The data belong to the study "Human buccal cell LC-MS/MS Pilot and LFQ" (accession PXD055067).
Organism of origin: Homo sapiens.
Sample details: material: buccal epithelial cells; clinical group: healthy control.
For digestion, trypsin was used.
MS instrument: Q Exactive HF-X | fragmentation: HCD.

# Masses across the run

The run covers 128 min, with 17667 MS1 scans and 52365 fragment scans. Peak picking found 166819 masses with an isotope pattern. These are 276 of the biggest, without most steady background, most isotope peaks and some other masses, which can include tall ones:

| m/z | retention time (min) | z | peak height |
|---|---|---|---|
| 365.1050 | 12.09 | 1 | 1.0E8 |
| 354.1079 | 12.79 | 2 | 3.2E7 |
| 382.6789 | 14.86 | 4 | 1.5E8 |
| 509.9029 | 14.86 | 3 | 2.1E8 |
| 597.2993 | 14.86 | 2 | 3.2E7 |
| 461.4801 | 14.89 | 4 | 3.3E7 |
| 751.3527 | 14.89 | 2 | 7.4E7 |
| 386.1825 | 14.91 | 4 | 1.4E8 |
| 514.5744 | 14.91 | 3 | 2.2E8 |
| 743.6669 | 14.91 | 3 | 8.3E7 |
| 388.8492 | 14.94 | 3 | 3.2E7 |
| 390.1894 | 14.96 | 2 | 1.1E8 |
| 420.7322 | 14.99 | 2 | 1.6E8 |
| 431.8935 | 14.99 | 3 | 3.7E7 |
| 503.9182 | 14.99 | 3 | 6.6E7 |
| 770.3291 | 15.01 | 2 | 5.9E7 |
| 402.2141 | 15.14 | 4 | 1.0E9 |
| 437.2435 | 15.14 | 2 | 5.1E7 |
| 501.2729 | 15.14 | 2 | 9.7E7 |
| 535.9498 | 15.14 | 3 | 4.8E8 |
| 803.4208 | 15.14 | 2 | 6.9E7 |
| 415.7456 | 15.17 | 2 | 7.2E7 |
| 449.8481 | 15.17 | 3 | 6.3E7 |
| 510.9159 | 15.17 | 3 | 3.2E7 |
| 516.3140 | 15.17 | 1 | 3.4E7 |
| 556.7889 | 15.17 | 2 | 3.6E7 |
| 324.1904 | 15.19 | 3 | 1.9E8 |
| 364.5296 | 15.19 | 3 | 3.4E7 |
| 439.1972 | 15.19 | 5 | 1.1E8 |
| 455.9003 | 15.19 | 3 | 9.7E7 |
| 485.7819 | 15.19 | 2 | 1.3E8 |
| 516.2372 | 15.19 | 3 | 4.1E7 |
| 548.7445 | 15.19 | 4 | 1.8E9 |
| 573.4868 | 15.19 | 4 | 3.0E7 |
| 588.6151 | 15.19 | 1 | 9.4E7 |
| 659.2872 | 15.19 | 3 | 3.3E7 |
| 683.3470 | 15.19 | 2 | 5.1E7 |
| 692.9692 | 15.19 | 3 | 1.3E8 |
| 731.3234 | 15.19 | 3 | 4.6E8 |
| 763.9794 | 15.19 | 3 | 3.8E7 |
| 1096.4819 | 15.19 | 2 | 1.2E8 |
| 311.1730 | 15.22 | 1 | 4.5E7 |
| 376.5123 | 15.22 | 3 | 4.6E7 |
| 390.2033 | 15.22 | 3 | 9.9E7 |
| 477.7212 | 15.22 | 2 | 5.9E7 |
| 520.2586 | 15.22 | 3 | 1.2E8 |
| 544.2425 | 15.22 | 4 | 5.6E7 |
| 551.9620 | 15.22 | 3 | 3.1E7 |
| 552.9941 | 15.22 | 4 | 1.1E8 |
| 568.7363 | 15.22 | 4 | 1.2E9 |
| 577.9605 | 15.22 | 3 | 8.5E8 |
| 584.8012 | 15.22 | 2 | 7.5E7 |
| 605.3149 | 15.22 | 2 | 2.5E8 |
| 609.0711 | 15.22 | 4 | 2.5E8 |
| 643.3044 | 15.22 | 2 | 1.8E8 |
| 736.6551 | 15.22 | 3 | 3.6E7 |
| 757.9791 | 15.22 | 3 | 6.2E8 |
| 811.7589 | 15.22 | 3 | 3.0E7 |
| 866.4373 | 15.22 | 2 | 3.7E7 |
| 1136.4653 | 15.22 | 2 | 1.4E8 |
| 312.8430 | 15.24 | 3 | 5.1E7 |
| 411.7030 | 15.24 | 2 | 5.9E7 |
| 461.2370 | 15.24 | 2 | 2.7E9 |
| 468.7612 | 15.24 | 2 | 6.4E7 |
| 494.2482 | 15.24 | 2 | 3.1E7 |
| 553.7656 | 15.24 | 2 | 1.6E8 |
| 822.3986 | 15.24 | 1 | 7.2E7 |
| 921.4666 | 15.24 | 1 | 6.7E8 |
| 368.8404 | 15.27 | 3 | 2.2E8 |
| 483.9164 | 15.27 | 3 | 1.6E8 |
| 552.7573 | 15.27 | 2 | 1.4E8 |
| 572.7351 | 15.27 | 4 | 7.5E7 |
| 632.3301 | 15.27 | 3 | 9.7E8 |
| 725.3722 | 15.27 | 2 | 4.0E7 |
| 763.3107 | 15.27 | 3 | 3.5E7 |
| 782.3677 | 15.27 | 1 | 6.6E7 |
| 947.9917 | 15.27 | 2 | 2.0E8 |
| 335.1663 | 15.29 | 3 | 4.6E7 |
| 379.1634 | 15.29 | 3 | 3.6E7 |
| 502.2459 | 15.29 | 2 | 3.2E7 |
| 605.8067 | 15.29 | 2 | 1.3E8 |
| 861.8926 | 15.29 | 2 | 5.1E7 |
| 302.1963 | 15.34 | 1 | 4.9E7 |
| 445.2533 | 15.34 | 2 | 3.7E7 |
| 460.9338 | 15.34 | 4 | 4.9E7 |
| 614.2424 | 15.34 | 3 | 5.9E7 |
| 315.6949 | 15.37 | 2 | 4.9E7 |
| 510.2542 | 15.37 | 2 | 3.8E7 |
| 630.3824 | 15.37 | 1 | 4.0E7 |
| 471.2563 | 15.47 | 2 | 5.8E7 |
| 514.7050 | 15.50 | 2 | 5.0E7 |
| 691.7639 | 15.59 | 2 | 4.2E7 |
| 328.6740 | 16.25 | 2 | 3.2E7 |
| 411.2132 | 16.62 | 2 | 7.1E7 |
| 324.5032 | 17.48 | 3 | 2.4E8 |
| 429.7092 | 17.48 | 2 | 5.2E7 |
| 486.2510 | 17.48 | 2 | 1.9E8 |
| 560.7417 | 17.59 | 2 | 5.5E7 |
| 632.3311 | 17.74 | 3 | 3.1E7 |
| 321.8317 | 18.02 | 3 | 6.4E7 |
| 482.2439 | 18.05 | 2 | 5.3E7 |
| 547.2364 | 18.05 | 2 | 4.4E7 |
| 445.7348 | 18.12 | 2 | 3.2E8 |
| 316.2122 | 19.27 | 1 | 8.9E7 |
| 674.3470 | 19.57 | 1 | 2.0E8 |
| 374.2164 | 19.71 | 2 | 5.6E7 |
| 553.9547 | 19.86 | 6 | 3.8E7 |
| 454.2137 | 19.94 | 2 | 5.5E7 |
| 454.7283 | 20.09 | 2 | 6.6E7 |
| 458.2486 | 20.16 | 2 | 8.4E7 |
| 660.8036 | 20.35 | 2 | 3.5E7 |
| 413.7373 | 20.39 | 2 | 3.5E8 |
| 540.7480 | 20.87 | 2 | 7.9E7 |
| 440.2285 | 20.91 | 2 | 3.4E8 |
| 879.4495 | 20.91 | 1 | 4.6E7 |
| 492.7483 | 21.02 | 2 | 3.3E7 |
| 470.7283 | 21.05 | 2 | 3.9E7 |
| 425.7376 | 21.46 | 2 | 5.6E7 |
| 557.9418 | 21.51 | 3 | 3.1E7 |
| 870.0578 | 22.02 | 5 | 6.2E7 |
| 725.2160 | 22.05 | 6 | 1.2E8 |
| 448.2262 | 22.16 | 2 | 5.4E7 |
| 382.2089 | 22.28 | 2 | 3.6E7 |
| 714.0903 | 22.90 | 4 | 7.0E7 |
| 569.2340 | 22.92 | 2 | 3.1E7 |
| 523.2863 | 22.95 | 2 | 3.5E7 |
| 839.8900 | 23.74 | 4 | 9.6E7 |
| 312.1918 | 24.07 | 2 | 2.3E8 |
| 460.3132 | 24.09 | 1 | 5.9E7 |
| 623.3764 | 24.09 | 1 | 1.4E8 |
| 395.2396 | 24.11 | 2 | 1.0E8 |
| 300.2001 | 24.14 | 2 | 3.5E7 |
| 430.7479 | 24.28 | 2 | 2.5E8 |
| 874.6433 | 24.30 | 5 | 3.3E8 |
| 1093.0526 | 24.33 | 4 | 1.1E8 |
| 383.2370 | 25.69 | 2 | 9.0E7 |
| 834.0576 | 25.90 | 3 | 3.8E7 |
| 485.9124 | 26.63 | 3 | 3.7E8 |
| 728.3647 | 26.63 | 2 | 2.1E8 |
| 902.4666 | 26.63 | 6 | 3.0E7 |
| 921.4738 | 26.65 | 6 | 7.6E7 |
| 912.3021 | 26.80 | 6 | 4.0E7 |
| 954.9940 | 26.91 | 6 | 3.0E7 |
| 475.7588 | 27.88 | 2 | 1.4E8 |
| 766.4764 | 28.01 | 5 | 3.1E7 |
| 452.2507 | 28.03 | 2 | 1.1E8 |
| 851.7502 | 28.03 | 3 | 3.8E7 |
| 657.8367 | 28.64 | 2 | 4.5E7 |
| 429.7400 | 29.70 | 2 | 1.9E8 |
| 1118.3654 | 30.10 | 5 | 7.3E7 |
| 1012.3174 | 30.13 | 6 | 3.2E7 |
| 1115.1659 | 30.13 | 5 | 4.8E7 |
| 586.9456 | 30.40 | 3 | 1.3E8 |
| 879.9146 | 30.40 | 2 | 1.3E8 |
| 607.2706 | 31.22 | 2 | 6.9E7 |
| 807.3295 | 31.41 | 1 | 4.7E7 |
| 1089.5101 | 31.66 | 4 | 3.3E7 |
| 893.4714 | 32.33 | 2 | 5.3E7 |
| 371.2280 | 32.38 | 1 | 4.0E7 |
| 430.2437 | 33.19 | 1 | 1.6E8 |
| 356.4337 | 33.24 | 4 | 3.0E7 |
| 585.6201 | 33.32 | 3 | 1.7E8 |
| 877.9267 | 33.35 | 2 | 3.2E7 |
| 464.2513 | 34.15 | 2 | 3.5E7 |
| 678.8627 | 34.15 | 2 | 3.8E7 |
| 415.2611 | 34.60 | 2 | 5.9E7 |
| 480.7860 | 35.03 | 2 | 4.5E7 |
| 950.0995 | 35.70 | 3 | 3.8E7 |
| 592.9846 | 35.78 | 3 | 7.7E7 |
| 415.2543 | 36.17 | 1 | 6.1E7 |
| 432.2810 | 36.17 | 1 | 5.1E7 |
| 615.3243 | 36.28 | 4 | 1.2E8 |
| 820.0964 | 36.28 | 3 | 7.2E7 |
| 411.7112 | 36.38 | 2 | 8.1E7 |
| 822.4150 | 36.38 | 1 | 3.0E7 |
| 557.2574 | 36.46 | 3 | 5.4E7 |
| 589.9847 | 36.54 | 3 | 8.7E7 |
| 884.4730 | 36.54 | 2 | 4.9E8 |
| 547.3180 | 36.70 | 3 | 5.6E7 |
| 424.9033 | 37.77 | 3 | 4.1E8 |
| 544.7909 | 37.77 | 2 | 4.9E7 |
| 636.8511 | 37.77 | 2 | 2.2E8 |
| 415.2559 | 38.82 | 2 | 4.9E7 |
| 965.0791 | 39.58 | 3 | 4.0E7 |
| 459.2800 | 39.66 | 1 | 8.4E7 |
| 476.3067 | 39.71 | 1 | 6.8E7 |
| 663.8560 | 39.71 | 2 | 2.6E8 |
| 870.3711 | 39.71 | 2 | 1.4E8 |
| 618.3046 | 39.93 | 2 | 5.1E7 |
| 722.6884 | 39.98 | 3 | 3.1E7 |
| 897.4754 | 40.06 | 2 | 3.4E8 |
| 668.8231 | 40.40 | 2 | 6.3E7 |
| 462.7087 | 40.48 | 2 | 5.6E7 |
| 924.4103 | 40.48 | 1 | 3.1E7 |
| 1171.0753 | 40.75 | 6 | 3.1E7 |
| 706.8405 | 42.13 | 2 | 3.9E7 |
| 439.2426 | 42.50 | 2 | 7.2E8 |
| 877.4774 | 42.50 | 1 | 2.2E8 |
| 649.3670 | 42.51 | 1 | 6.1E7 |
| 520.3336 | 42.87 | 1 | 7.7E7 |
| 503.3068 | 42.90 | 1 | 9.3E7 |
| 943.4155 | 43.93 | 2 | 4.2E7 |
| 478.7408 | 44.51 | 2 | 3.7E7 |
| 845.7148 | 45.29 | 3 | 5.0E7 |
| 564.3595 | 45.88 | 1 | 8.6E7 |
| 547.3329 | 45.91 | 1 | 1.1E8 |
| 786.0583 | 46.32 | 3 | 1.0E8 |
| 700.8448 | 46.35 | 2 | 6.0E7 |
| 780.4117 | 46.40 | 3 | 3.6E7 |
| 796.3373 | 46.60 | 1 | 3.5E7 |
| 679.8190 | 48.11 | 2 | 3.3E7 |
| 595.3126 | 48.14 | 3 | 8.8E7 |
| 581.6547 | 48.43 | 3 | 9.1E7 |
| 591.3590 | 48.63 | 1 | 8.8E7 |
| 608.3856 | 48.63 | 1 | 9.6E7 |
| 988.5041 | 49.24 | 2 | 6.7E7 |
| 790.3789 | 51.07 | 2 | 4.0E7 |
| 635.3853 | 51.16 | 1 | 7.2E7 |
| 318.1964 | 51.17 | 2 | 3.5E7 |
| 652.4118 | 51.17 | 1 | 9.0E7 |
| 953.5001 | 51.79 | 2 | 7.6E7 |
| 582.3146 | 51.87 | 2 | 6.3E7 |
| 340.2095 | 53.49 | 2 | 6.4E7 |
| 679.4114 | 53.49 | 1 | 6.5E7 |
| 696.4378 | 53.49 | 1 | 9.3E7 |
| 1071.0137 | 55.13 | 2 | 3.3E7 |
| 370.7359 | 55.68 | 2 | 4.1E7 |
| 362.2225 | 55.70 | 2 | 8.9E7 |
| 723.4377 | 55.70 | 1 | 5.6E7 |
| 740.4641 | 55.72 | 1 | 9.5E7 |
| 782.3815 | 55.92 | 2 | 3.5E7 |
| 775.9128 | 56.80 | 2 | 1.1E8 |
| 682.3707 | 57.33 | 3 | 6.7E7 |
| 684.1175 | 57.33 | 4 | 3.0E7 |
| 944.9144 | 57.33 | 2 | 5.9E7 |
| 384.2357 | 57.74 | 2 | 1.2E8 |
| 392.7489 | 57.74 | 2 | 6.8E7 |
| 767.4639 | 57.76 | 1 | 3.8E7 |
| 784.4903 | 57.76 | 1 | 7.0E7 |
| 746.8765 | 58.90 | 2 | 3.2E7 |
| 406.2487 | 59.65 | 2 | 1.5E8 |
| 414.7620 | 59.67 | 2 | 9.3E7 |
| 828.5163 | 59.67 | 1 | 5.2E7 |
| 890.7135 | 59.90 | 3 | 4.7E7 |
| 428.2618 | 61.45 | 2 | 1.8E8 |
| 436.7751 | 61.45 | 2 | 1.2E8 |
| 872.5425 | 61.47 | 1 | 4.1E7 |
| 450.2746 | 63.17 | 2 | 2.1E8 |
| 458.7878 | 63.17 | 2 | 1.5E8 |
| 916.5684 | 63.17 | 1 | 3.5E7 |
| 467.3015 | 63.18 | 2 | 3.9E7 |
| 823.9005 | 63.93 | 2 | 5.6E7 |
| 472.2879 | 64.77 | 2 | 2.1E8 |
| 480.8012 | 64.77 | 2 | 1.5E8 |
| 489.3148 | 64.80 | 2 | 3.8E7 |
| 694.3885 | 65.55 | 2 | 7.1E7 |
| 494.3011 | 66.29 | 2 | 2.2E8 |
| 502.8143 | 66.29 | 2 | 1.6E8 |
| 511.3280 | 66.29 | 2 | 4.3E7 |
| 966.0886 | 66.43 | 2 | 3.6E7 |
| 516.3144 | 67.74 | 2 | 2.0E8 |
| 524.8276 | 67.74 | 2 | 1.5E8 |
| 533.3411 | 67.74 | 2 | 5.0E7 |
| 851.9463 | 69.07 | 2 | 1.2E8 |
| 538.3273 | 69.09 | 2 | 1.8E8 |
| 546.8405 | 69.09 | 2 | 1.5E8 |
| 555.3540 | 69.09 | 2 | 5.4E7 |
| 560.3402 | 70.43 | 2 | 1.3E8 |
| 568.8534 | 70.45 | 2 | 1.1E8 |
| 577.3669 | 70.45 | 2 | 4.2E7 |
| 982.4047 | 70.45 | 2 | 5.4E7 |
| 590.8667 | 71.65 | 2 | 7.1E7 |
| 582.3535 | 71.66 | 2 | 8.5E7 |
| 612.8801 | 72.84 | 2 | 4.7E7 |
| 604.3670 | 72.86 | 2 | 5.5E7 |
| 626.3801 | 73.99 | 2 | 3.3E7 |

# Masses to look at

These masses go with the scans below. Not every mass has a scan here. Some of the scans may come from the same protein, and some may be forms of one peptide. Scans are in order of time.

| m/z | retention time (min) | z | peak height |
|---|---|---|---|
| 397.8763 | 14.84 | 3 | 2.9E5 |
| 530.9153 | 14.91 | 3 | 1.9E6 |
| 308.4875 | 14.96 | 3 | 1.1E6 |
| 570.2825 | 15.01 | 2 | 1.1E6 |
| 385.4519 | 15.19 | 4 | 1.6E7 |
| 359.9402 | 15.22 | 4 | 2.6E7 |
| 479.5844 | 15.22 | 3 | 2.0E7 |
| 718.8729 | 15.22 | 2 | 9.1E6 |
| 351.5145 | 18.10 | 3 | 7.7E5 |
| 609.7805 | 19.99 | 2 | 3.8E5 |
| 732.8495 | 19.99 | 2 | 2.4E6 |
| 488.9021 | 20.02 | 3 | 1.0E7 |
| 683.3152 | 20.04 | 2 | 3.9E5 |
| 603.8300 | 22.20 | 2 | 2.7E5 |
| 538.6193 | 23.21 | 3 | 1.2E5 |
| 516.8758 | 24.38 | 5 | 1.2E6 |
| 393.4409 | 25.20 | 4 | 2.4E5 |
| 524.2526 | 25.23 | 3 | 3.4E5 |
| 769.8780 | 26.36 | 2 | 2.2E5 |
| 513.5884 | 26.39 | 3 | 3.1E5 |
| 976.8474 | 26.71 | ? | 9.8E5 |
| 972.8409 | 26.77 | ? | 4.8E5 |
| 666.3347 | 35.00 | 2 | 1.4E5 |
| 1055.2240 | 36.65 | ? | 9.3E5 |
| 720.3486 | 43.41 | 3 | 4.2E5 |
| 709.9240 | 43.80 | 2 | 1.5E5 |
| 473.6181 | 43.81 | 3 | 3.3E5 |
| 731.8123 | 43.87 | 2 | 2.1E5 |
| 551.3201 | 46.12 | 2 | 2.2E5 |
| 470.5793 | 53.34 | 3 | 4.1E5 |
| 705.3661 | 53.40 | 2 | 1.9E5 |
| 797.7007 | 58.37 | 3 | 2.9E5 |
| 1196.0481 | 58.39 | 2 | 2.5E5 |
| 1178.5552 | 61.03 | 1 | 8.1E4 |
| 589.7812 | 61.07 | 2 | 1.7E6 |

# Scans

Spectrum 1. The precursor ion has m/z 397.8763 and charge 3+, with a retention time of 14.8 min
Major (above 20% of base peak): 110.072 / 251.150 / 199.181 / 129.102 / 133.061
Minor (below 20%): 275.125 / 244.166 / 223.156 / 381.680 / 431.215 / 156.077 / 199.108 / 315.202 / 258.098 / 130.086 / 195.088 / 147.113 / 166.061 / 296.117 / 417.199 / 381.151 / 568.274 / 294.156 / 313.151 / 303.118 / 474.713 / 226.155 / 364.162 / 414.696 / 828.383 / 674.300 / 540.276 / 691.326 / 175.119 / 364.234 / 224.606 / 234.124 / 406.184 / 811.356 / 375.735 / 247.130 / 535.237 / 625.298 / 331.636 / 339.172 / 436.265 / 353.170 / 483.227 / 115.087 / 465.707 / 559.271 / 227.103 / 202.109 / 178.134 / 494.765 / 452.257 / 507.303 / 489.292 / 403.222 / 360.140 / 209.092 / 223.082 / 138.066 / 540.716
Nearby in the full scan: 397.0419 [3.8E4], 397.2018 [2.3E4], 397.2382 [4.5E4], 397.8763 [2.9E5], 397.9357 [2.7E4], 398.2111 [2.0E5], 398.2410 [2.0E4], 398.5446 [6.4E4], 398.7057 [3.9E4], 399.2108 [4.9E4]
Peak annotations:
y1 +N: 133.061
y5: 535.237
y7 +GV: 691.326
y8 +H: 828.383
y8^2+: 414.696
y9^2+ +H: 483.227
b3 +LIH: 364.234
b4^2+ +H: 251.150
b9^2+: 494.765
y4-17: 381.151
y7-17: 674.300
y8-17: 811.356
y8-17^2+: 406.184
y9-17^2+: 474.713
a2: 199.181
internal HG: 195.088
internal HH-28: 247.130
internal HH: 275.125
internal HGV: 294.156
internal HHGV: 431.215
immonium H: 110.072
Sequences that fit:
  LIHHGVHHGAN (prob. 99%)

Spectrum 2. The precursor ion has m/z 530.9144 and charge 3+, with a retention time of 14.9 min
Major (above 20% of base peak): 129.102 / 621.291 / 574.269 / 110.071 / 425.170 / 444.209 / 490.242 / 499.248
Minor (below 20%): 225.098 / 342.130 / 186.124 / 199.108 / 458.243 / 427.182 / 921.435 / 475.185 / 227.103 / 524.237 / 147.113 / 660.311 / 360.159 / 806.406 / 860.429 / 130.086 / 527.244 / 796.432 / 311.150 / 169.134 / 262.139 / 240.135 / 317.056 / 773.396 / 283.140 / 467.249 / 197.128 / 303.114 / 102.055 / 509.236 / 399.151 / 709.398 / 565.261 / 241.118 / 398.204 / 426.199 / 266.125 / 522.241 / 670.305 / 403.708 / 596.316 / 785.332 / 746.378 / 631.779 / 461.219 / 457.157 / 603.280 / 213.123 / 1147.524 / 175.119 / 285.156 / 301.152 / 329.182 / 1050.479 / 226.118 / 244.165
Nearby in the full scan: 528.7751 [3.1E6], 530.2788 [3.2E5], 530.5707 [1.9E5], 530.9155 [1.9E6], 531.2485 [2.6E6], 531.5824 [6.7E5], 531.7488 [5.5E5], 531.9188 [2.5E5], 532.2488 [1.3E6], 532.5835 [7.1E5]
Peak annotations:
y1 +K: 147.113
y2 +D: 262.139
y3 +M[+31.9898]: 425.170
y4 +V: 524.237
y5 +P: 621.291
y5^2+: 311.150
y7 +GK: 806.406
y7^2+: 403.708
y8 +D: 921.435
y8^2+: 461.219
y9 +E: 1050.479
y10 +P: 1147.524
y10^2+: 574.269
y11^2+ +D: 631.779
b3 +KEA: 329.182
b4 +D: 444.209
b6 +PE: 670.305
b7 +D: 785.332
y1-18: 129.102
y1-17: 130.086
y5-18: 603.280
y10-18^2+: 565.261
b2-18: 240.135
b2-17: 241.118
b4-18: 426.199
b4-17: 427.182
internal PV-28: 169.134
internal GK: 186.124
internal PV: 197.128
internal PE-28: 199.108
internal PE: 227.103
internal DGK: 301.152
internal DPE: 342.130
internal PVM[+31.9898]: 360.159
internal DGKP: 398.204
internal PEDG: 399.151
internal DPED: 457.157
internal PVM[+31.9898]D: 475.185
internal PEDGK: 527.244
immonium E: 102.055
Sequences that fit:
  KEADPEDGKPVM[+31.9898]DK (prob. 90%)

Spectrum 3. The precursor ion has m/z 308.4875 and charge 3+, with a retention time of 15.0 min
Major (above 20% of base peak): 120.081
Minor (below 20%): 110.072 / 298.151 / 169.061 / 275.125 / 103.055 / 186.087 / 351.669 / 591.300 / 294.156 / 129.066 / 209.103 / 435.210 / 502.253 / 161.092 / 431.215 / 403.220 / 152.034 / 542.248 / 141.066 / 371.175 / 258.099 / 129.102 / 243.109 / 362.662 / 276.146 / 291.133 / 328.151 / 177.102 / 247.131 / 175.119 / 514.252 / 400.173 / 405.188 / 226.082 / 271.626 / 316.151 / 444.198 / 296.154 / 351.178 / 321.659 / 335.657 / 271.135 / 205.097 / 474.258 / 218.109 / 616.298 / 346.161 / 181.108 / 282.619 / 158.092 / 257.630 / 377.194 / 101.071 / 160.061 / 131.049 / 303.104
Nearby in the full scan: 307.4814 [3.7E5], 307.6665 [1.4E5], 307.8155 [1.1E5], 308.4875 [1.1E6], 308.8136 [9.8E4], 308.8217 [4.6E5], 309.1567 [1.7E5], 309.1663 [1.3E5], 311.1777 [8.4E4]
Peak annotations:
y2 +AA: 161.092
y3 +H: 298.151
y4 +H: 435.210
y4^2+: 218.109
y6 +GV: 591.300
y6^2+: 296.154
b2 +FG: 205.097
y7-17^2+: 351.669
a2: 177.102
internal GQ-28: 158.092
internal HA-28: 181.108
internal GQ: 186.087
internal HA: 209.103
internal GQG: 243.109
internal HH-28: 247.131
internal HH: 275.125
internal GVH: 294.156
internal HHA: 346.161
internal GVHH: 431.215
immonium Q: 101.071
immonium H: 110.072
immonium F: 120.081
Sequences that fit:
  FGQGVHHAA (prob. 95%)

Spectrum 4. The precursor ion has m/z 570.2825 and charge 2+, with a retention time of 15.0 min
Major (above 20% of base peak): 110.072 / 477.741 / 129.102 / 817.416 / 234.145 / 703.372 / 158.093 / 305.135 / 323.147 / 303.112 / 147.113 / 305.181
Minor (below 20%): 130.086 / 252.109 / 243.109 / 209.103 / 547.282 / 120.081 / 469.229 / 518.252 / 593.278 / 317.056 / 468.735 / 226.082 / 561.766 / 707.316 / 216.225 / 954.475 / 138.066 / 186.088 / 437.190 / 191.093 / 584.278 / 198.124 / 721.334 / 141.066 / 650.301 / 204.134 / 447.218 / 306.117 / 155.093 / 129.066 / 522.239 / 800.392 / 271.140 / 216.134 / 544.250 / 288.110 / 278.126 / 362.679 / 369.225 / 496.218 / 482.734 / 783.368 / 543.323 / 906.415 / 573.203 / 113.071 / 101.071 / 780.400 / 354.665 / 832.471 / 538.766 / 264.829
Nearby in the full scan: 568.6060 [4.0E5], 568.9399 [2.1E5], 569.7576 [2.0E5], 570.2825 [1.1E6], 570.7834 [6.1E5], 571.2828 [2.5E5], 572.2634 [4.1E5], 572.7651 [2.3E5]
Peak annotations:
y1 +K: 147.113
y2 +S: 234.145
y3 +A: 305.181
y5 +NQ: 547.282
y7 +GV: 703.372
y8 +N: 817.416
y9 +H: 954.475
y9^2+: 477.741
b2 +NA: 186.088
b3 +H: 323.147
b4 +N: 437.190
b6 +GV: 593.278
b7 +N: 707.316
b9 +QA: 906.415
y1-18: 129.102
y1-17: 130.086
y2-18: 216.134
y8-17: 800.392
y9-18^2+: 468.735
y9-17^2+: 469.229
b3-18: 305.135
b3-17: 306.117
a2: 158.093
precursor-17^2+: 561.766
internal AH: 209.103
internal NQ: 243.109
internal HN: 252.109
internal NGV: 271.140
immonium Q: 101.071
immonium H: 110.072
Sequences that fit:
  NAHNGVNQASK (prob. 99%)

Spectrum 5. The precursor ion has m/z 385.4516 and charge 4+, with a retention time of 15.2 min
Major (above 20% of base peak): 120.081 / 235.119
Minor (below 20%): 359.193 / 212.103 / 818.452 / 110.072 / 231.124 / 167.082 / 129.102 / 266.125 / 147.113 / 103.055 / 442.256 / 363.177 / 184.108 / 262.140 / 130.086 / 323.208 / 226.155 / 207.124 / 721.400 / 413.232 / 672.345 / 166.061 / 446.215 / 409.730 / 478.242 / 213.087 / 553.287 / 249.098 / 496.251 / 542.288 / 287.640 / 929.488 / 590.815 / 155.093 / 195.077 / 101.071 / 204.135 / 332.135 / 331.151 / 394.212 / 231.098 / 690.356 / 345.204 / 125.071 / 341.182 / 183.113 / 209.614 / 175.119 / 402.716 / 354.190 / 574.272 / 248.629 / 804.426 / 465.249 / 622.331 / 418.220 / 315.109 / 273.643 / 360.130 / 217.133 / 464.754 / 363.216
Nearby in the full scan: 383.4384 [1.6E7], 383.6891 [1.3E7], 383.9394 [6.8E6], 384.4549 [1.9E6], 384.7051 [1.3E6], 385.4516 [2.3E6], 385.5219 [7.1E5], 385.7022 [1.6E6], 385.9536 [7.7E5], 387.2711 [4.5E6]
Peak annotations:
y1 +K: 147.113
y2 +D: 262.140
y3 +P: 359.193
y4 +H: 496.251
y4^2+: 248.629
y6 +PK: 721.400
y7 +P: 818.452
y7^2+: 409.730
y9^2+ +HQ: 542.288
y1-18: 129.102
y1-17: 130.086
y3-18: 341.182
y4-18: 478.242
y8-17: 929.488
y8-18^2+: 464.754
y8-17^2+: 465.249
a2: 217.133
internal PN-28: 184.108
internal PH-28: 207.124
internal PN: 212.103
internal PD: 213.087
internal PK: 226.155
internal PH: 235.119
internal HQ: 266.125
internal PPK: 323.208
internal PHQ: 363.177
internal PKH: 363.216
internal PNPH: 446.215
internal PNPHQ: 574.272
internal PPKHPD: 672.345
immonium Q: 101.071
immonium H: 110.072
immonium F: 120.081
Sequences that fit:
  FPNPHQPPKHPDK (prob. 99%)

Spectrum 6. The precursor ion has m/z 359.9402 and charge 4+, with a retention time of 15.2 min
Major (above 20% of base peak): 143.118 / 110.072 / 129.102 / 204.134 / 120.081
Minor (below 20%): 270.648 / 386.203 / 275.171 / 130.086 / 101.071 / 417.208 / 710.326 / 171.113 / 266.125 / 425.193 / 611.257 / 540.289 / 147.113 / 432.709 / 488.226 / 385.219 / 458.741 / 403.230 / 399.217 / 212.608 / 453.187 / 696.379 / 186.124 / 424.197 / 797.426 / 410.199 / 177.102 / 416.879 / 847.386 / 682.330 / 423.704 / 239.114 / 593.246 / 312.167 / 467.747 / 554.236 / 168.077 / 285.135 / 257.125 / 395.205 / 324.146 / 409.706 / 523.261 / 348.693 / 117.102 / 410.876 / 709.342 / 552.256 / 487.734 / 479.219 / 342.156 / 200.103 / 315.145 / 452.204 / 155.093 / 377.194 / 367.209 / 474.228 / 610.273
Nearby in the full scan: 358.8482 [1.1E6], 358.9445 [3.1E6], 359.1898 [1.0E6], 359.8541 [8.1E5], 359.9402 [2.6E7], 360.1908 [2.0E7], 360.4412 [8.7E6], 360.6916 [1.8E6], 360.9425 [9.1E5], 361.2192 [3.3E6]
Peak annotations:
y1 +K: 147.113
y2 +G: 204.134
y3 +A: 275.171
y4 +Q: 403.230
y5 +H: 540.289
y5^2+: 270.648
y7 +GV: 696.379
y7^2+: 348.693
y8 +T: 797.426
y8^2+: 399.217
y9^2+ +H: 467.747
y9^3+: 312.167
b2 +AV: 171.113
y1-18: 129.102
y1-17: 130.086
y2-18: 186.124
y4-18: 385.219
y4-17: 386.203
y5-17: 523.261
y9-18^2+: 458.741
a2: 143.118
internal QA: 200.103
internal HT: 239.114
internal QAG: 257.125
internal HQ: 266.125
internal FH: 285.135
internal GFH: 342.156
internal HTGV: 395.205
immonium Q: 101.071
immonium H: 110.072
immonium F: 120.081
Sequences that fit:
  AVQGFHTGVHQAGK (prob. 99%)

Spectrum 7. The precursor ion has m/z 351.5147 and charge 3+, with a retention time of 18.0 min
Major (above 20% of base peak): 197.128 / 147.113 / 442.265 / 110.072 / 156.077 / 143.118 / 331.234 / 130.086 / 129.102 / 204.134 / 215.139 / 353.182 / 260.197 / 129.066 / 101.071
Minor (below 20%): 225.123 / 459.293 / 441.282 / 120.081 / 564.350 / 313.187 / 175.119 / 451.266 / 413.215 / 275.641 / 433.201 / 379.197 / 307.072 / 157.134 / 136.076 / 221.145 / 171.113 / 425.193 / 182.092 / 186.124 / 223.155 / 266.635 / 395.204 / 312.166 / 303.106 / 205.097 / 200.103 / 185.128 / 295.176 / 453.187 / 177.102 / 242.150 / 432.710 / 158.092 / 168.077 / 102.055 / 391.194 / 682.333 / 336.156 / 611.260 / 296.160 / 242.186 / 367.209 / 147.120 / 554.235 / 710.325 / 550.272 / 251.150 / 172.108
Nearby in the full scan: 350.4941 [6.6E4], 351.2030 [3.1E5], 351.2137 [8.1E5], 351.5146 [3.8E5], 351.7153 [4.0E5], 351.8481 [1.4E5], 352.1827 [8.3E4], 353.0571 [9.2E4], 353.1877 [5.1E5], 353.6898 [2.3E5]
Compared with scan 6, the neutral mass is about 384.21 Da lighter. Recurring here: scan 6's b2. Moved by the same mass, divided by the ion's charge: that scan's y5 to 156.077 (y1 here), y7 to 312.166 (y3 here), y8 to 413.215 (y4 here), y9^2+ to 275.641 (y5^2+ here).
Peak annotations:
y1 +H: 156.077
y3 +GV: 312.166
y4 +T: 413.215
y5 +H: 550.272
y5^2+: 275.641
b2 +AV: 171.113
y4-18: 395.204
y5-18^2+: 266.635
y8-18^2+: 432.710
y8-17^2+: 433.201
a2: 143.118
immonium Q: 101.071
immonium H: 110.072
immonium F: 120.081
Sequences that fit:
  AVQGFHTGVH (prob. 75%)

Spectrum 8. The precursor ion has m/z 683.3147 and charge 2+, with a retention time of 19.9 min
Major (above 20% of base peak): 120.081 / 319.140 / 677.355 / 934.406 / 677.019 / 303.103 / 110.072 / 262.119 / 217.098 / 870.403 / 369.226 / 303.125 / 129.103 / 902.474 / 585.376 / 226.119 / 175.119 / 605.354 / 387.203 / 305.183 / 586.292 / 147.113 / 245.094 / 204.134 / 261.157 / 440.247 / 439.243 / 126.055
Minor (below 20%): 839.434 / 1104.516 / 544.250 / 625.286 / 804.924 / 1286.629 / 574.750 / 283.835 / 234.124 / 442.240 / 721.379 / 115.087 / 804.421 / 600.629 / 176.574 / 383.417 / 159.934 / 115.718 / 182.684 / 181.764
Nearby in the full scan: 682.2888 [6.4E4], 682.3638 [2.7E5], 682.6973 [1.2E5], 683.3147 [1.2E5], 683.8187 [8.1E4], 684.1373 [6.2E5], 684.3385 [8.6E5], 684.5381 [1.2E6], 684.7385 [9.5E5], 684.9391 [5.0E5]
Peak annotations:
y1 +K: 147.113
y2 +G: 204.134
y3 +T: 305.183
y4 +H: 442.240
y6 +GS: 586.292
y9 +SNM[+15.9949]: 934.406
y11 +GL: 1104.516
b2 +FN: 262.119
b3 +G: 319.140
y1-18: 129.103
y9-64: 870.403
y11-17^2+: 544.250
b2-17: 245.094
a2: 234.124
immonium H: 110.072
immonium F: 120.081
Sequences that fit:
  FNGLSNM[+15.9949]GSHTGK (prob. 99%)

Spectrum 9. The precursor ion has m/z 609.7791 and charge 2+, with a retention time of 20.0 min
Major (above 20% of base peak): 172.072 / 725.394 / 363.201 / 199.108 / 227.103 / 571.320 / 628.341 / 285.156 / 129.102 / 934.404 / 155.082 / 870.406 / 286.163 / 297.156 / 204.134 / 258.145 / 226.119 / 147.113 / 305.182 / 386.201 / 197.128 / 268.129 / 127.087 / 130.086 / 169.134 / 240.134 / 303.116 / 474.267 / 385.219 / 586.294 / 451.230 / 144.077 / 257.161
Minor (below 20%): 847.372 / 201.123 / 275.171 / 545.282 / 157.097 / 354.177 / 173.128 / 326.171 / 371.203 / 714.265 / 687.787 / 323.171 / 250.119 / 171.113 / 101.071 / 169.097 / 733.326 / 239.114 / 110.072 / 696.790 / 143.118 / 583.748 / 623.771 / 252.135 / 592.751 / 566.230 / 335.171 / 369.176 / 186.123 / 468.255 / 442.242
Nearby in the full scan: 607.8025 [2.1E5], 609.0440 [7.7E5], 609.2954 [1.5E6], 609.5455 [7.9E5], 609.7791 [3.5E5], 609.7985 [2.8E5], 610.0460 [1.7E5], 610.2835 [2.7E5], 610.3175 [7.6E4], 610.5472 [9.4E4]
Against scan 8, the neutral mass is about 147.07 Da lighter. Recurring here: scan 8's y1, y2, y3, y4, y6 and y9. Moved by the same mass: that scan's b3 to 172.072 (b2 here).
Peak annotations:
y1 +K: 147.113
y2 +G: 204.134
y3 +T: 305.182
y4 +H: 442.242
y6 +GS: 586.294
y7 +M[+15.9949]: 733.326
y8 +N: 847.372
y9 +S: 934.404
b2 +NG: 172.072
b3 +L: 285.156
y1-18: 129.102
y1-17: 130.086
y2-18: 186.123
y9-64: 870.406
b3-17: 268.129
b4-18: 354.177
a2: 144.077
a3: 257.161
internal GLS-18: 240.134
internal GLS: 258.145
immonium H: 110.072
Sequences that fit:
  NGLSNM[+15.9949]GSHTGK (prob. 99%)

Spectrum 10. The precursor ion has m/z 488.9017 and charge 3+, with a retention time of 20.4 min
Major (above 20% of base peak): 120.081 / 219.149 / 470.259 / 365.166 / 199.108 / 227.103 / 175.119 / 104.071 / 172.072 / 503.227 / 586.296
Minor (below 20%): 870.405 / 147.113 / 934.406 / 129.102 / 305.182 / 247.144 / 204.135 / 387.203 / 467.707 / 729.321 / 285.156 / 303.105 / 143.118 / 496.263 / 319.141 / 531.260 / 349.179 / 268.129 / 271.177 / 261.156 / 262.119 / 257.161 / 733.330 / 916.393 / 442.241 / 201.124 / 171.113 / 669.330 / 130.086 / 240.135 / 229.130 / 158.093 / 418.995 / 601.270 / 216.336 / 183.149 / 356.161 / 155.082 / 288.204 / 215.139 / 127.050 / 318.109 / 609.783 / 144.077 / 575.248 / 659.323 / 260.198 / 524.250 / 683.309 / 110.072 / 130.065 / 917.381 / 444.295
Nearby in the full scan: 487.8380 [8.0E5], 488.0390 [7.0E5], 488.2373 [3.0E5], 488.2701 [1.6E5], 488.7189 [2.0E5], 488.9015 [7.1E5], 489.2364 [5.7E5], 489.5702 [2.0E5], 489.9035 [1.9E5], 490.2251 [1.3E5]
Compared with scan 8, this peptide measures about 99.07 Da heavier. The two peak together, so the shorter may have broken off the longer in the ion source. Recurring here: scan 8's y1, y2, y3, y4, y6 and y9.
Peak annotations:
y1 +K: 147.113
y2 +G: 204.135
y3 +T: 305.182
y4 +H: 442.241
y6 +GS: 586.296
y7 +M[+15.9949]: 733.330
y9 +SN: 934.406
y9^2+: 467.707
y10^2+ +L: 524.250
y12^2+ +NG: 609.783
y13^2+ +F: 683.309
b2 +VF: 247.144
y1-18: 129.102
y1-17: 130.086
y7-64: 669.330
y9-64: 870.405
y9-18: 916.393
y9-17: 917.381
y12-17^2+: 601.270
a2: 219.149
internal NGL: 285.156
internal FNG: 319.141
immonium H: 110.072
immonium F: 120.081
Sequences that fit:
  VFNGLSNM[+15.9949]GSHTGK (prob. 99%)

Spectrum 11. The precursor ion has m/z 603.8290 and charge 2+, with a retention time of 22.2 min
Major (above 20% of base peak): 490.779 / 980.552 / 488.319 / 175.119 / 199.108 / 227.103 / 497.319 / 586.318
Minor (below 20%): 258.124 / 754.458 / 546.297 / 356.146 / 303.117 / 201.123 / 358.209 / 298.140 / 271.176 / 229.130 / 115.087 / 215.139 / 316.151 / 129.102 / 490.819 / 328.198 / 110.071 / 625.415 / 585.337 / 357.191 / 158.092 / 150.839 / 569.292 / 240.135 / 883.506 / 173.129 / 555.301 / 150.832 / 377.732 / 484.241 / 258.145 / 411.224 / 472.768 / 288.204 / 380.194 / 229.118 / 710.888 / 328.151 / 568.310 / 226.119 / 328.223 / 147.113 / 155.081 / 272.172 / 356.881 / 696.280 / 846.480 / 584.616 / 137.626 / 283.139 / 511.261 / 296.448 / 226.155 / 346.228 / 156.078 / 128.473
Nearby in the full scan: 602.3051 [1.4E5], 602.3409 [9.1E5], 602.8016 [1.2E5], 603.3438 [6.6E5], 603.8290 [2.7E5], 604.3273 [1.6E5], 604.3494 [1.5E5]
Peak annotations:
y1 +R: 175.119
y2 +P: 272.172
y4 +PK: 497.319
y5 +K: 625.415
y6 +E: 754.458
y6^2+: 377.732
y7 +E: 883.506
y8 +P: 980.552
y8^2+: 490.779
y9^2+ +E: 555.301
b2 +PE: 227.103
y1-17: 158.092
y9-18^2+: 546.297
a2: 199.108
internal KP: 226.155
internal EK-18: 240.135
internal EK: 258.145
internal EPE: 356.146
internal PEEK: 484.241
Sequences that fit:
  PEPEEKPKPR (prob. 99%)

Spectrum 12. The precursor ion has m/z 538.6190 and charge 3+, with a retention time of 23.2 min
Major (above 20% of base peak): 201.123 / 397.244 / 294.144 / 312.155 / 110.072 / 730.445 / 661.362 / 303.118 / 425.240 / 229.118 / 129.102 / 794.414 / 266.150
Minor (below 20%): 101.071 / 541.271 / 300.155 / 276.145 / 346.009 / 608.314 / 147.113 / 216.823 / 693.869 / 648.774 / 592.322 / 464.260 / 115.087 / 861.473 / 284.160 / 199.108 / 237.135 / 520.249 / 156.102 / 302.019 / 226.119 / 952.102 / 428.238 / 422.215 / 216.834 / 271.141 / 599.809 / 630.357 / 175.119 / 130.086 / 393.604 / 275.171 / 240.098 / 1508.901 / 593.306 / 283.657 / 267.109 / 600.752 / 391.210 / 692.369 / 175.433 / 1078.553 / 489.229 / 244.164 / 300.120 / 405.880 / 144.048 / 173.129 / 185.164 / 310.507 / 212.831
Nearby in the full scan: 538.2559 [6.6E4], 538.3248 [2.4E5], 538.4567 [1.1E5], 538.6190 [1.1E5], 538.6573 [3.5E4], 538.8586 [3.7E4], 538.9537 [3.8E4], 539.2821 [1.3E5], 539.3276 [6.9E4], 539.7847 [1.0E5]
Peak annotations:
y1 +K: 147.113
y3 +AG: 275.171
y5 +HE: 541.271
y5^2+: 271.141
y8 +PGV: 794.414
y11 +GVQ: 1078.553
y12^2+ +H: 608.314
b2 +DI: 229.118
b3 +A: 300.155
b6 +VHG: 593.306
b7 +V: 692.369
y1-18: 129.102
y1-17: 130.086
y6-17^2+: 312.155
y12-17^2+: 599.809
a2: 201.123
internal PGVH: 391.210
internal HGVQ: 422.215
internal PGVHE: 520.249
immonium Q: 101.071
immonium H: 110.072
Sequences that fit:
  DIAVHGVQPGVHEAGK (prob. 99%)

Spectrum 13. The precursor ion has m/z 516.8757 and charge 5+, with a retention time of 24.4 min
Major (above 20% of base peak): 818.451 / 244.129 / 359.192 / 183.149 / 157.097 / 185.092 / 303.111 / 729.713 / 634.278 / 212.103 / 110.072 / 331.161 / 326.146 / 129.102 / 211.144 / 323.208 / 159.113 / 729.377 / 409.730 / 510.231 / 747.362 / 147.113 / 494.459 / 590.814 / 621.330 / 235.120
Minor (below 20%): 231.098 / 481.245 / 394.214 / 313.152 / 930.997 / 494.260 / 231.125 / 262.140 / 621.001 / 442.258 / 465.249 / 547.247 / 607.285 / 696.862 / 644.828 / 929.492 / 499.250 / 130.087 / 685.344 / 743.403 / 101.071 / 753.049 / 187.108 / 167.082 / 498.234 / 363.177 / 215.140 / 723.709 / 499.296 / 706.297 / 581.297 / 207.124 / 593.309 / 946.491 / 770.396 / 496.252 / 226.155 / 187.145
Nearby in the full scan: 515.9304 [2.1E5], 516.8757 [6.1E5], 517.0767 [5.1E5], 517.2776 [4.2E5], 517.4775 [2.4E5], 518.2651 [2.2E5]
Relative to scan 5, this peptide measures about 1041.56 Da heavier. The peaks in common include that scan's y1, y2, y3, y4, y7 and y7^2+.
Peak annotations:
y1 +K: 147.113
y2 +D: 262.140
y3 +P: 359.192
y4 +H: 496.252
y7 +PPK: 818.451
y7^2+: 409.730
y10^2+ +PHQ: 590.814
y10^3+: 394.214
y16^2+: 930.997
y16^3+: 621.001
y19^3+ +PNN: 729.377
y22^5+ +PPS: 494.260
b2 +LP: 211.144
y1-18: 129.102
y1-17: 130.087
y2-18: 244.129
y8-17: 929.492
y8-17^2+: 465.249
a2: 183.149
internal PPK: 323.208
internal PNN: 326.146
internal PHQ: 363.177
internal PSPNN: 510.231
internal PPSPNN: 607.285
immonium Q: 101.071
immonium H: 110.072
y22^5+ 13C: 494.459
y16^3+ 13C: 621.330
y19^3+ 13C: 729.713
Sequences that fit:
  LPPSPNNPPKFPNPHQPPKHPDK (prob. 90%)

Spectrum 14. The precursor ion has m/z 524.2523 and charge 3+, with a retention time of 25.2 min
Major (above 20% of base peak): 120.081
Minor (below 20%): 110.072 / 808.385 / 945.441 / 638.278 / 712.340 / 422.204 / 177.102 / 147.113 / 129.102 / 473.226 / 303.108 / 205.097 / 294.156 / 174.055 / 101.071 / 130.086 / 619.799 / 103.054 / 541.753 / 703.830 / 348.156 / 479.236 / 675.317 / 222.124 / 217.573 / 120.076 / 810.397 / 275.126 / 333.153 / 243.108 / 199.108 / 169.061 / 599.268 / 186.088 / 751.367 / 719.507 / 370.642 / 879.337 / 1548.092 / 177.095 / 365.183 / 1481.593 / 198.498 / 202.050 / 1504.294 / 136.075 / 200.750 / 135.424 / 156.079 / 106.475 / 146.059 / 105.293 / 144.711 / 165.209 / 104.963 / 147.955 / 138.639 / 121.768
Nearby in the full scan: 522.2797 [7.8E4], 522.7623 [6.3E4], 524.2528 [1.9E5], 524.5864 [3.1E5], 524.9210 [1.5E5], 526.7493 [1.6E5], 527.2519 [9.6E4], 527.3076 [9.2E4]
Peak annotations:
y1 +K: 147.113
y2 +W[+31.9898]: 365.183
y3 +G: 422.204
y5 +SE: 638.278
y6 +L: 751.367
y7 +G: 808.385
y8 +H: 945.441
y8^2+: 473.226
y9^2+ +H: 541.753
y11^2+ +GV: 619.799
y13^2+ +GQ: 712.340
b2 +FG: 205.097
b3 +Q: 333.153
y1-18: 129.102
y1-17: 130.086
y2-17: 348.156
y12-17^2+: 675.317
y13-17^2+: 703.830
a2: 177.102
internal GQ: 186.088
internal GQG: 243.108
internal HH: 275.126
internal GVH: 294.156
immonium Q: 101.071
immonium H: 110.072
immonium F: 120.081
Sequences that fit:
  FGQGVHHGLSEGW[+31.9898]K (prob. 90%)

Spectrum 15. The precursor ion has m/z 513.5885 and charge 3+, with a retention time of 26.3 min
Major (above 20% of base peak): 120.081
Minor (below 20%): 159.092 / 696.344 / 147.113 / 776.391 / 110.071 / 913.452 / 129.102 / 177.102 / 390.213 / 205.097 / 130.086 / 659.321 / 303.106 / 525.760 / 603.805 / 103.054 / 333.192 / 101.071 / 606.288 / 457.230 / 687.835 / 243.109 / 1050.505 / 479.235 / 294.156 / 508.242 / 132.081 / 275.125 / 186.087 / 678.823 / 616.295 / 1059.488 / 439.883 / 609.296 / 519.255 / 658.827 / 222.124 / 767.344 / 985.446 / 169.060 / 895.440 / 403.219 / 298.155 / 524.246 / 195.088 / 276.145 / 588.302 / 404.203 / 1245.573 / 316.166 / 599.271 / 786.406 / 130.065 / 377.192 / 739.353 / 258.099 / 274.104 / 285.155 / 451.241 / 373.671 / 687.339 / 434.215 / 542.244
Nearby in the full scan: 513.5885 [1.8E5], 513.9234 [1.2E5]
Compared with scan 14, this peptide measures about 31.99 Da lighter. Shared peaks include scan 14's b2 and y1. Moved by the same mass: that scan's y2 to 333.192, y3 to 390.213, y5 to 606.288, y7 to 776.391, y8 to 913.452.
Peak annotations:
y1 +K: 147.113
y2 +W: 333.192
y3 +G: 390.213
y4 +E: 519.255
y5 +S: 606.288
y7 +GL: 776.391
y8 +H: 913.452
y8^2+: 457.230
y9 +H: 1050.505
y9^2+: 525.760
y11^2+ +GV: 603.805
y13^2+ +GQ: 696.344
b2 +FG: 205.097
y1-18: 129.102
y1-17: 130.086
y2-17: 316.166
y8-18: 895.440
y12-18^2+: 658.827
y12-17^2+: 659.321
y13-18^2+: 687.339
y13-17^2+: 687.835
b7-17^2+: 373.671
a2: 177.102
internal GQ: 186.087
internal HG: 195.088
internal GQG: 243.109
internal SEG: 274.104
internal HH: 275.125
internal QGV: 285.155
internal GVH: 294.156
immonium Q: 101.071
immonium H: 110.071
immonium F: 120.081
immonium W: 159.092
Sequences that fit:
  FGQGVHHGLSEGWK (prob. 99%)

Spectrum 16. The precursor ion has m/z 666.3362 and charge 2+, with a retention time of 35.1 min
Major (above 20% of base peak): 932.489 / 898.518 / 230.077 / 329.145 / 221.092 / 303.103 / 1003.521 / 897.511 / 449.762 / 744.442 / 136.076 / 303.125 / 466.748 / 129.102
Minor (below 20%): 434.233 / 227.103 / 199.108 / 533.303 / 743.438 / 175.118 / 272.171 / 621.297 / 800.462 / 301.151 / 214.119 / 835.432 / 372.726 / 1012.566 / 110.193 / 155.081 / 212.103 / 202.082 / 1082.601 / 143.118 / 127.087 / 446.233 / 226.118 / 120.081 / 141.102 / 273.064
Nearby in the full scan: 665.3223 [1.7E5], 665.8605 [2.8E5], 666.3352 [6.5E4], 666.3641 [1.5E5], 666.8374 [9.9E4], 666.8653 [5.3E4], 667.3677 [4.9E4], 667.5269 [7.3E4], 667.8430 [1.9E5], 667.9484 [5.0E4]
Peak annotations:
y1 +R: 175.118
y2 +P: 272.171
y5 +M[+31.9898]SV: 621.297
y7 +TL: 835.432
y8 +P: 932.489
y8^2+: 466.748
y9 +A: 1003.521
b2 +ND: 230.077
b3 +V: 329.145
a2: 202.082
a3: 301.151
internal PT: 199.108
Sequences that fit:
  NDVAPTLM[+31.9898]SVPR (prob. 90%)

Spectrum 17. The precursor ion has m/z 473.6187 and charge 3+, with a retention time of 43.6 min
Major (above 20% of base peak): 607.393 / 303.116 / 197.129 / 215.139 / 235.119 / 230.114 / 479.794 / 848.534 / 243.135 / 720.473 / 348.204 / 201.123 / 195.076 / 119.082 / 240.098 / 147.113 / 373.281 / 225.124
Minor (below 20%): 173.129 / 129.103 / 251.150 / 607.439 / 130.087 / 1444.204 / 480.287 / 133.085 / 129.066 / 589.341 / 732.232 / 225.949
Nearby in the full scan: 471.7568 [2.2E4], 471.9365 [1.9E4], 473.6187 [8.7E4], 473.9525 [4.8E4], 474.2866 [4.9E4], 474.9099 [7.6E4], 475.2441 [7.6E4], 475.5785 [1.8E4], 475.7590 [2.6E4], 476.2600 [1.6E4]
Peak annotations:
y1 +K: 147.113
y3 +LL: 373.281
y5 +PH: 607.393
y6 +L: 720.473
y7 +Q: 848.534
b2 +EL: 243.135
y1-18: 129.103
y1-17: 130.087
y8-17^2+: 480.287
b2-18: 225.124
a2: 215.139
internal LPH: 348.204
Sequences that fit:
  ELVTQQLPHLLK (prob. 98%)

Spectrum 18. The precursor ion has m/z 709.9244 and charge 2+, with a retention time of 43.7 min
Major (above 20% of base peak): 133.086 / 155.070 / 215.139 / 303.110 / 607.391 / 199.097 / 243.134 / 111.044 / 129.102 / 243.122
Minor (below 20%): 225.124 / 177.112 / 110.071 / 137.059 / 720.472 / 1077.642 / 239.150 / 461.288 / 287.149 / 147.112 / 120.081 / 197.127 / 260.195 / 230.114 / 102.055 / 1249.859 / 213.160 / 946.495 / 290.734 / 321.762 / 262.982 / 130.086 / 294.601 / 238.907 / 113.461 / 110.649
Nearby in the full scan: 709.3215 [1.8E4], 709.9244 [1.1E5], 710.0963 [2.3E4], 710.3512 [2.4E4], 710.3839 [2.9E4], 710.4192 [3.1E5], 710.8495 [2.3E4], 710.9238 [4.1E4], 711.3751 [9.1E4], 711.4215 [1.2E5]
The same neutral mass as scan 17, at another charge and at about the same time. Shared peaks include that scan's b2, y1, y5 and y6.
Peak annotations:
y1 +K: 147.112
y2 +L: 260.195
y5 +PHL: 607.391
y6 +L: 720.472
y9 +TQQ: 1077.642
b2 +EL: 243.134
y1-18: 129.102
y1-17: 130.086
b2-18: 225.124
a1: 102.055
a2: 215.139
internal LPHL: 461.288
immonium H: 110.071
Sequences that fit:
  ELVTQQLPHLLK (prob. 95%)

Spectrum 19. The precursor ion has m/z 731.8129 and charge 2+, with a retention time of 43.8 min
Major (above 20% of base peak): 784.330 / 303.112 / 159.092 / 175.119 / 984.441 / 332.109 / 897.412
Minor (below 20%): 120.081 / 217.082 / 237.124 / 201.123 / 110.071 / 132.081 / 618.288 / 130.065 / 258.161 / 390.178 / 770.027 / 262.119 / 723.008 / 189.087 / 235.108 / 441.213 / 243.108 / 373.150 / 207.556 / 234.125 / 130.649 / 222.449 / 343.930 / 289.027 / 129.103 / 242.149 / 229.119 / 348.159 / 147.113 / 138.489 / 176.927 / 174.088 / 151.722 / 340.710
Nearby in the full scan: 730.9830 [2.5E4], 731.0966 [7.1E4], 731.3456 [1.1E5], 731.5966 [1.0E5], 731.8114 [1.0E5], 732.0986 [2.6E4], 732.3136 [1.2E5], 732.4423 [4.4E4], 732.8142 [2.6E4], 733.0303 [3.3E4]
Peak annotations:
y1 +R: 175.119
y6: 784.330
y7 +L: 897.412
y8 +S: 984.441
b2 +SE: 217.082
b3 +D: 332.109
a2: 189.087
immonium F: 120.081
Sequences that fit:
  SEDFSLPAYM[+31.9898]DR (prob. 85%)

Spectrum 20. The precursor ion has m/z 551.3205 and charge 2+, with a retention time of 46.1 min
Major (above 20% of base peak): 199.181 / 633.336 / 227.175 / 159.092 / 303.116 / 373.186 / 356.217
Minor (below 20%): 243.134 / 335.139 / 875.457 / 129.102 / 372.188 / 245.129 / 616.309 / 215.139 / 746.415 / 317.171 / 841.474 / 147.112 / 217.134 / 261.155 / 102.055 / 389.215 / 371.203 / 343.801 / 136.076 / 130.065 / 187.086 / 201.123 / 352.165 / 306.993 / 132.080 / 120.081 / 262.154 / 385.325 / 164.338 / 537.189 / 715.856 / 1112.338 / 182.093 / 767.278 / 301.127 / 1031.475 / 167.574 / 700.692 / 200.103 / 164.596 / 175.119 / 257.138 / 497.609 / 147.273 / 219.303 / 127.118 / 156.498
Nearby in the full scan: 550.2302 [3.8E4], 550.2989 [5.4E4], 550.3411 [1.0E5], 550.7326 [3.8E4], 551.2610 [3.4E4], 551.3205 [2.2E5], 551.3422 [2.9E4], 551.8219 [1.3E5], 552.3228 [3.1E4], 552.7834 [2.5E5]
Peak annotations:
y1 +K: 147.112
y2 +N: 261.155
y3 +Q: 389.215
y5 +PF: 633.336
y5^2+: 317.171
y6 +L: 746.415
y7 +E: 875.457
b2 +II: 227.175
b3 +E: 356.217
b7: 841.474
y1-18: 129.102
y3-18: 371.203
y3-17: 372.188
y5-17: 616.309
a2: 199.181
internal IE-28: 215.139
internal PF-28: 217.134
internal IE: 243.134
internal PF: 245.129
internal PFQ: 373.186
immonium E: 102.055
immonium F: 120.081
Sequences that fit:
  IIELPFQNK (prob. 99%)

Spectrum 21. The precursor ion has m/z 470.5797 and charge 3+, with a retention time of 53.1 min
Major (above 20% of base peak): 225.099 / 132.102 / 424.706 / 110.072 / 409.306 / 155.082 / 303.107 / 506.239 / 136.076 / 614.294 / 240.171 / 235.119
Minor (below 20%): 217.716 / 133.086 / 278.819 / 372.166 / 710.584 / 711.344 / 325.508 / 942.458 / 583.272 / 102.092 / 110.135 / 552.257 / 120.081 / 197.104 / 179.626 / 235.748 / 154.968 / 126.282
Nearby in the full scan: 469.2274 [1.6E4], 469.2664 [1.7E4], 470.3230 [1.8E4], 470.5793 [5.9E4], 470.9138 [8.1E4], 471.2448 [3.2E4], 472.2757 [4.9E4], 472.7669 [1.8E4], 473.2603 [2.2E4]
Peak annotations:
y1 +L: 132.102
b2 +SH: 225.099
b3 +F: 372.166
b5 +EL: 614.294
b6 +P: 711.344
b7^2+ +H: 424.706
b8^2+ +Y: 506.239
b10^2+ +PG: 583.272
a2: 197.104
internal PG: 155.082
internal PH: 235.119
internal PHYPG: 552.257
immonium H: 110.072
immonium F: 120.081
immonium Y: 136.076
Sequences that fit:
  SHFELPHYPGLL (prob. 99%)

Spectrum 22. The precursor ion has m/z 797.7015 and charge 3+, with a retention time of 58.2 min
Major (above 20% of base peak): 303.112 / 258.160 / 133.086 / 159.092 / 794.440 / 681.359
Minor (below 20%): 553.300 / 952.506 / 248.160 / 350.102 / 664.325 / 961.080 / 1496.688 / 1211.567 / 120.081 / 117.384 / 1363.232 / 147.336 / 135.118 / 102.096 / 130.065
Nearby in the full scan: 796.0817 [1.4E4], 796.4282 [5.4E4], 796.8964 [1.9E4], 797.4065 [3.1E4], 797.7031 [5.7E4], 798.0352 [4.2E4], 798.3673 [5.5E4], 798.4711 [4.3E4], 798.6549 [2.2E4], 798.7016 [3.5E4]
Peak annotations:
y2 +TK: 248.160
y5 +TGF: 553.300
y6 +Q: 681.359
y7 +I: 794.440
y9 +SA: 952.506
y6-17: 664.325
a2: 258.160
internal SM[+15.9949]D: 350.102
immonium F: 120.081
immonium W: 159.092
Sequences that fit:
  WVSTSVESM[+15.9949]DWDSAIQTGFTK (prob. 90%)

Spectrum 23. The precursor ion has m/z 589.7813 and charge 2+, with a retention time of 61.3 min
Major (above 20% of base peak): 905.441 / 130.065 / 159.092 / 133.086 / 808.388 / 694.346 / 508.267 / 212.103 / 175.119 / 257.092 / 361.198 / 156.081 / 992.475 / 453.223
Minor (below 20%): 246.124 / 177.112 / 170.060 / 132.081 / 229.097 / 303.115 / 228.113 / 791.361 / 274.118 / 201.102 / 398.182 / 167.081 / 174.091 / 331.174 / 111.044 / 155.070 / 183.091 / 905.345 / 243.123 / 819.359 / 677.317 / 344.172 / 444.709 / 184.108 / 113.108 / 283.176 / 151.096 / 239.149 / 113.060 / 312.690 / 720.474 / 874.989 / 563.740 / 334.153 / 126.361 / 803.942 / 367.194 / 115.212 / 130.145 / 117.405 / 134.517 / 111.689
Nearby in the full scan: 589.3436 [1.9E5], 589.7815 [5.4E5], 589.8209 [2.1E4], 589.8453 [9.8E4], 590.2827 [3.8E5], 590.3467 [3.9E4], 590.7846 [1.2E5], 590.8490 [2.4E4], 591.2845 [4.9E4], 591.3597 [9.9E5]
Peak annotations:
y1 +R: 175.119
y2 +W: 361.198
y3 +F: 508.267
y4 +W: 694.346
y5 +N: 808.388
y6 +P: 905.441
y6^2+: 453.223
y7 +S: 992.475
b2 +WS: 274.118
y2-17: 344.172
y4-17: 677.317
y5-17: 791.361
y6-17^2+: 444.709
a2: 246.124
internal PN-28: 184.108
internal PN: 212.103
internal WF: 334.153
internal PNW: 398.182
immonium W: 159.092
Sequences that fit:
  WSPNWFWR (prob. 99%)

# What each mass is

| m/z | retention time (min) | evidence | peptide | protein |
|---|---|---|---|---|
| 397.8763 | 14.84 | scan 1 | LIHHGVHHGAN | SBSN |
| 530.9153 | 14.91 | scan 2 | KEADPEDGKPVM[+31.9898]DK | CAST |
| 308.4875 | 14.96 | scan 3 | FGQGVHHAA | SBSN |
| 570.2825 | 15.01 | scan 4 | NAHNGVNQASK | SBSN |
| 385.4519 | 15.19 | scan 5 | FPNPHQPPKHPDK | MUC7 |
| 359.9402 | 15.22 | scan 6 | AVQGFHTGVHQAGK | SBSN |
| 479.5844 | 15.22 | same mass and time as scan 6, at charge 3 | AVQGFHTGVHQAGK | SBSN |
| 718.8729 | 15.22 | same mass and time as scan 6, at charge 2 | AVQGFHTGVHQAGK | SBSN |
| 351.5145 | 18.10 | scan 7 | AVQGFHTGVH (uncertain) | SBSN, if the peptide is right |
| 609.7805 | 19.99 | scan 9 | NGLSNM[+15.9949]GSHTGK | SBSN |
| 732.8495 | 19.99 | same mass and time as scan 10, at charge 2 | VFNGLSNM[+15.9949]GSHTGK | SBSN |
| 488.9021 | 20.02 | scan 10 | VFNGLSNM[+15.9949]GSHTGK | SBSN |
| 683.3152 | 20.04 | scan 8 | FNGLSNM[+15.9949]GSHTGK | SBSN |
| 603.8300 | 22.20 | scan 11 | PEPEEKPKPR | CAST |
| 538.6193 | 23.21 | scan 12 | DIAVHGVQPGVHEAGK | SBSN |
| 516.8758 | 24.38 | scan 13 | LPPSPNNPPKFPNPHQPPKHPDK | MUC7 |
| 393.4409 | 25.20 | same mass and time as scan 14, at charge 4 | FGQGVHHGLSEGW[+31.9898]K | SBSN |
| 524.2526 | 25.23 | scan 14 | FGQGVHHGLSEGW[+31.9898]K | SBSN |
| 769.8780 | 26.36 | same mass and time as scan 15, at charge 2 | FGQGVHHGLSEGWK | SBSN |
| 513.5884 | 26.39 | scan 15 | FGQGVHHGLSEGWK | SBSN |
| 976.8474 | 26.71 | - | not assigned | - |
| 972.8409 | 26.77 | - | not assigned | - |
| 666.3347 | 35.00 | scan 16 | NDVAPTLM[+31.9898]SVPR | CDH1 |
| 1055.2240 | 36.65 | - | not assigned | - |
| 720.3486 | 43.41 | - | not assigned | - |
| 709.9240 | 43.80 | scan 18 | ELVTQQLPHLLK | S100A13 |
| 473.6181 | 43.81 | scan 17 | ELVTQQLPHLLK | S100A13 |
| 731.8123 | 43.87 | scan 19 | SEDFSLPAYM[+31.9898]DR | COX4I1 |
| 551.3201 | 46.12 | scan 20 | IIELPFQNK | SERPINB5 |
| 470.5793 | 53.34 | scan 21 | SHFELPHYPGLL | MUC7 |
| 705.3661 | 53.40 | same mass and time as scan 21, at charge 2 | SHFELPHYPGLL | MUC7 |
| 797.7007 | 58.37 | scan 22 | WVSTSVESM[+15.9949]DWDSAIQTGFTK | HEBP2 |
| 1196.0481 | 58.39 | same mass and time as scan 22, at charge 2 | WVSTSVESM[+15.9949]DWDSAIQTGFTK | HEBP2 |
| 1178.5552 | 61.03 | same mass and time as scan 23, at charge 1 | WSPNWFWR | MUC21 |
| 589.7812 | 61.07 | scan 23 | WSPNWFWR | MUC21 |

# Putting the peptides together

- Scans 1, 3, 4, 6, 8, 9, 10, 12, 14 and 15: 9 peptides of Suprabasin (SBSN, Q6UWP8). These scans cover residues 68-81, 133-143, 170-178, 260-273, 438-453, 476-489 and 529-539 of its 590 residues. Scan 7 may belong here too.
- Scans 2 and 11: 2 peptides of Calpastatin (CAST, P20810). These scans cover residues 354-363 and 444-457 of its 708 residues.
- Scans 5, 13 and 21: 3 peptides of Mucin-7 (MUC7, Q8TAX7). These scans cover residues 41-52 and 74-96 of its 377 residues.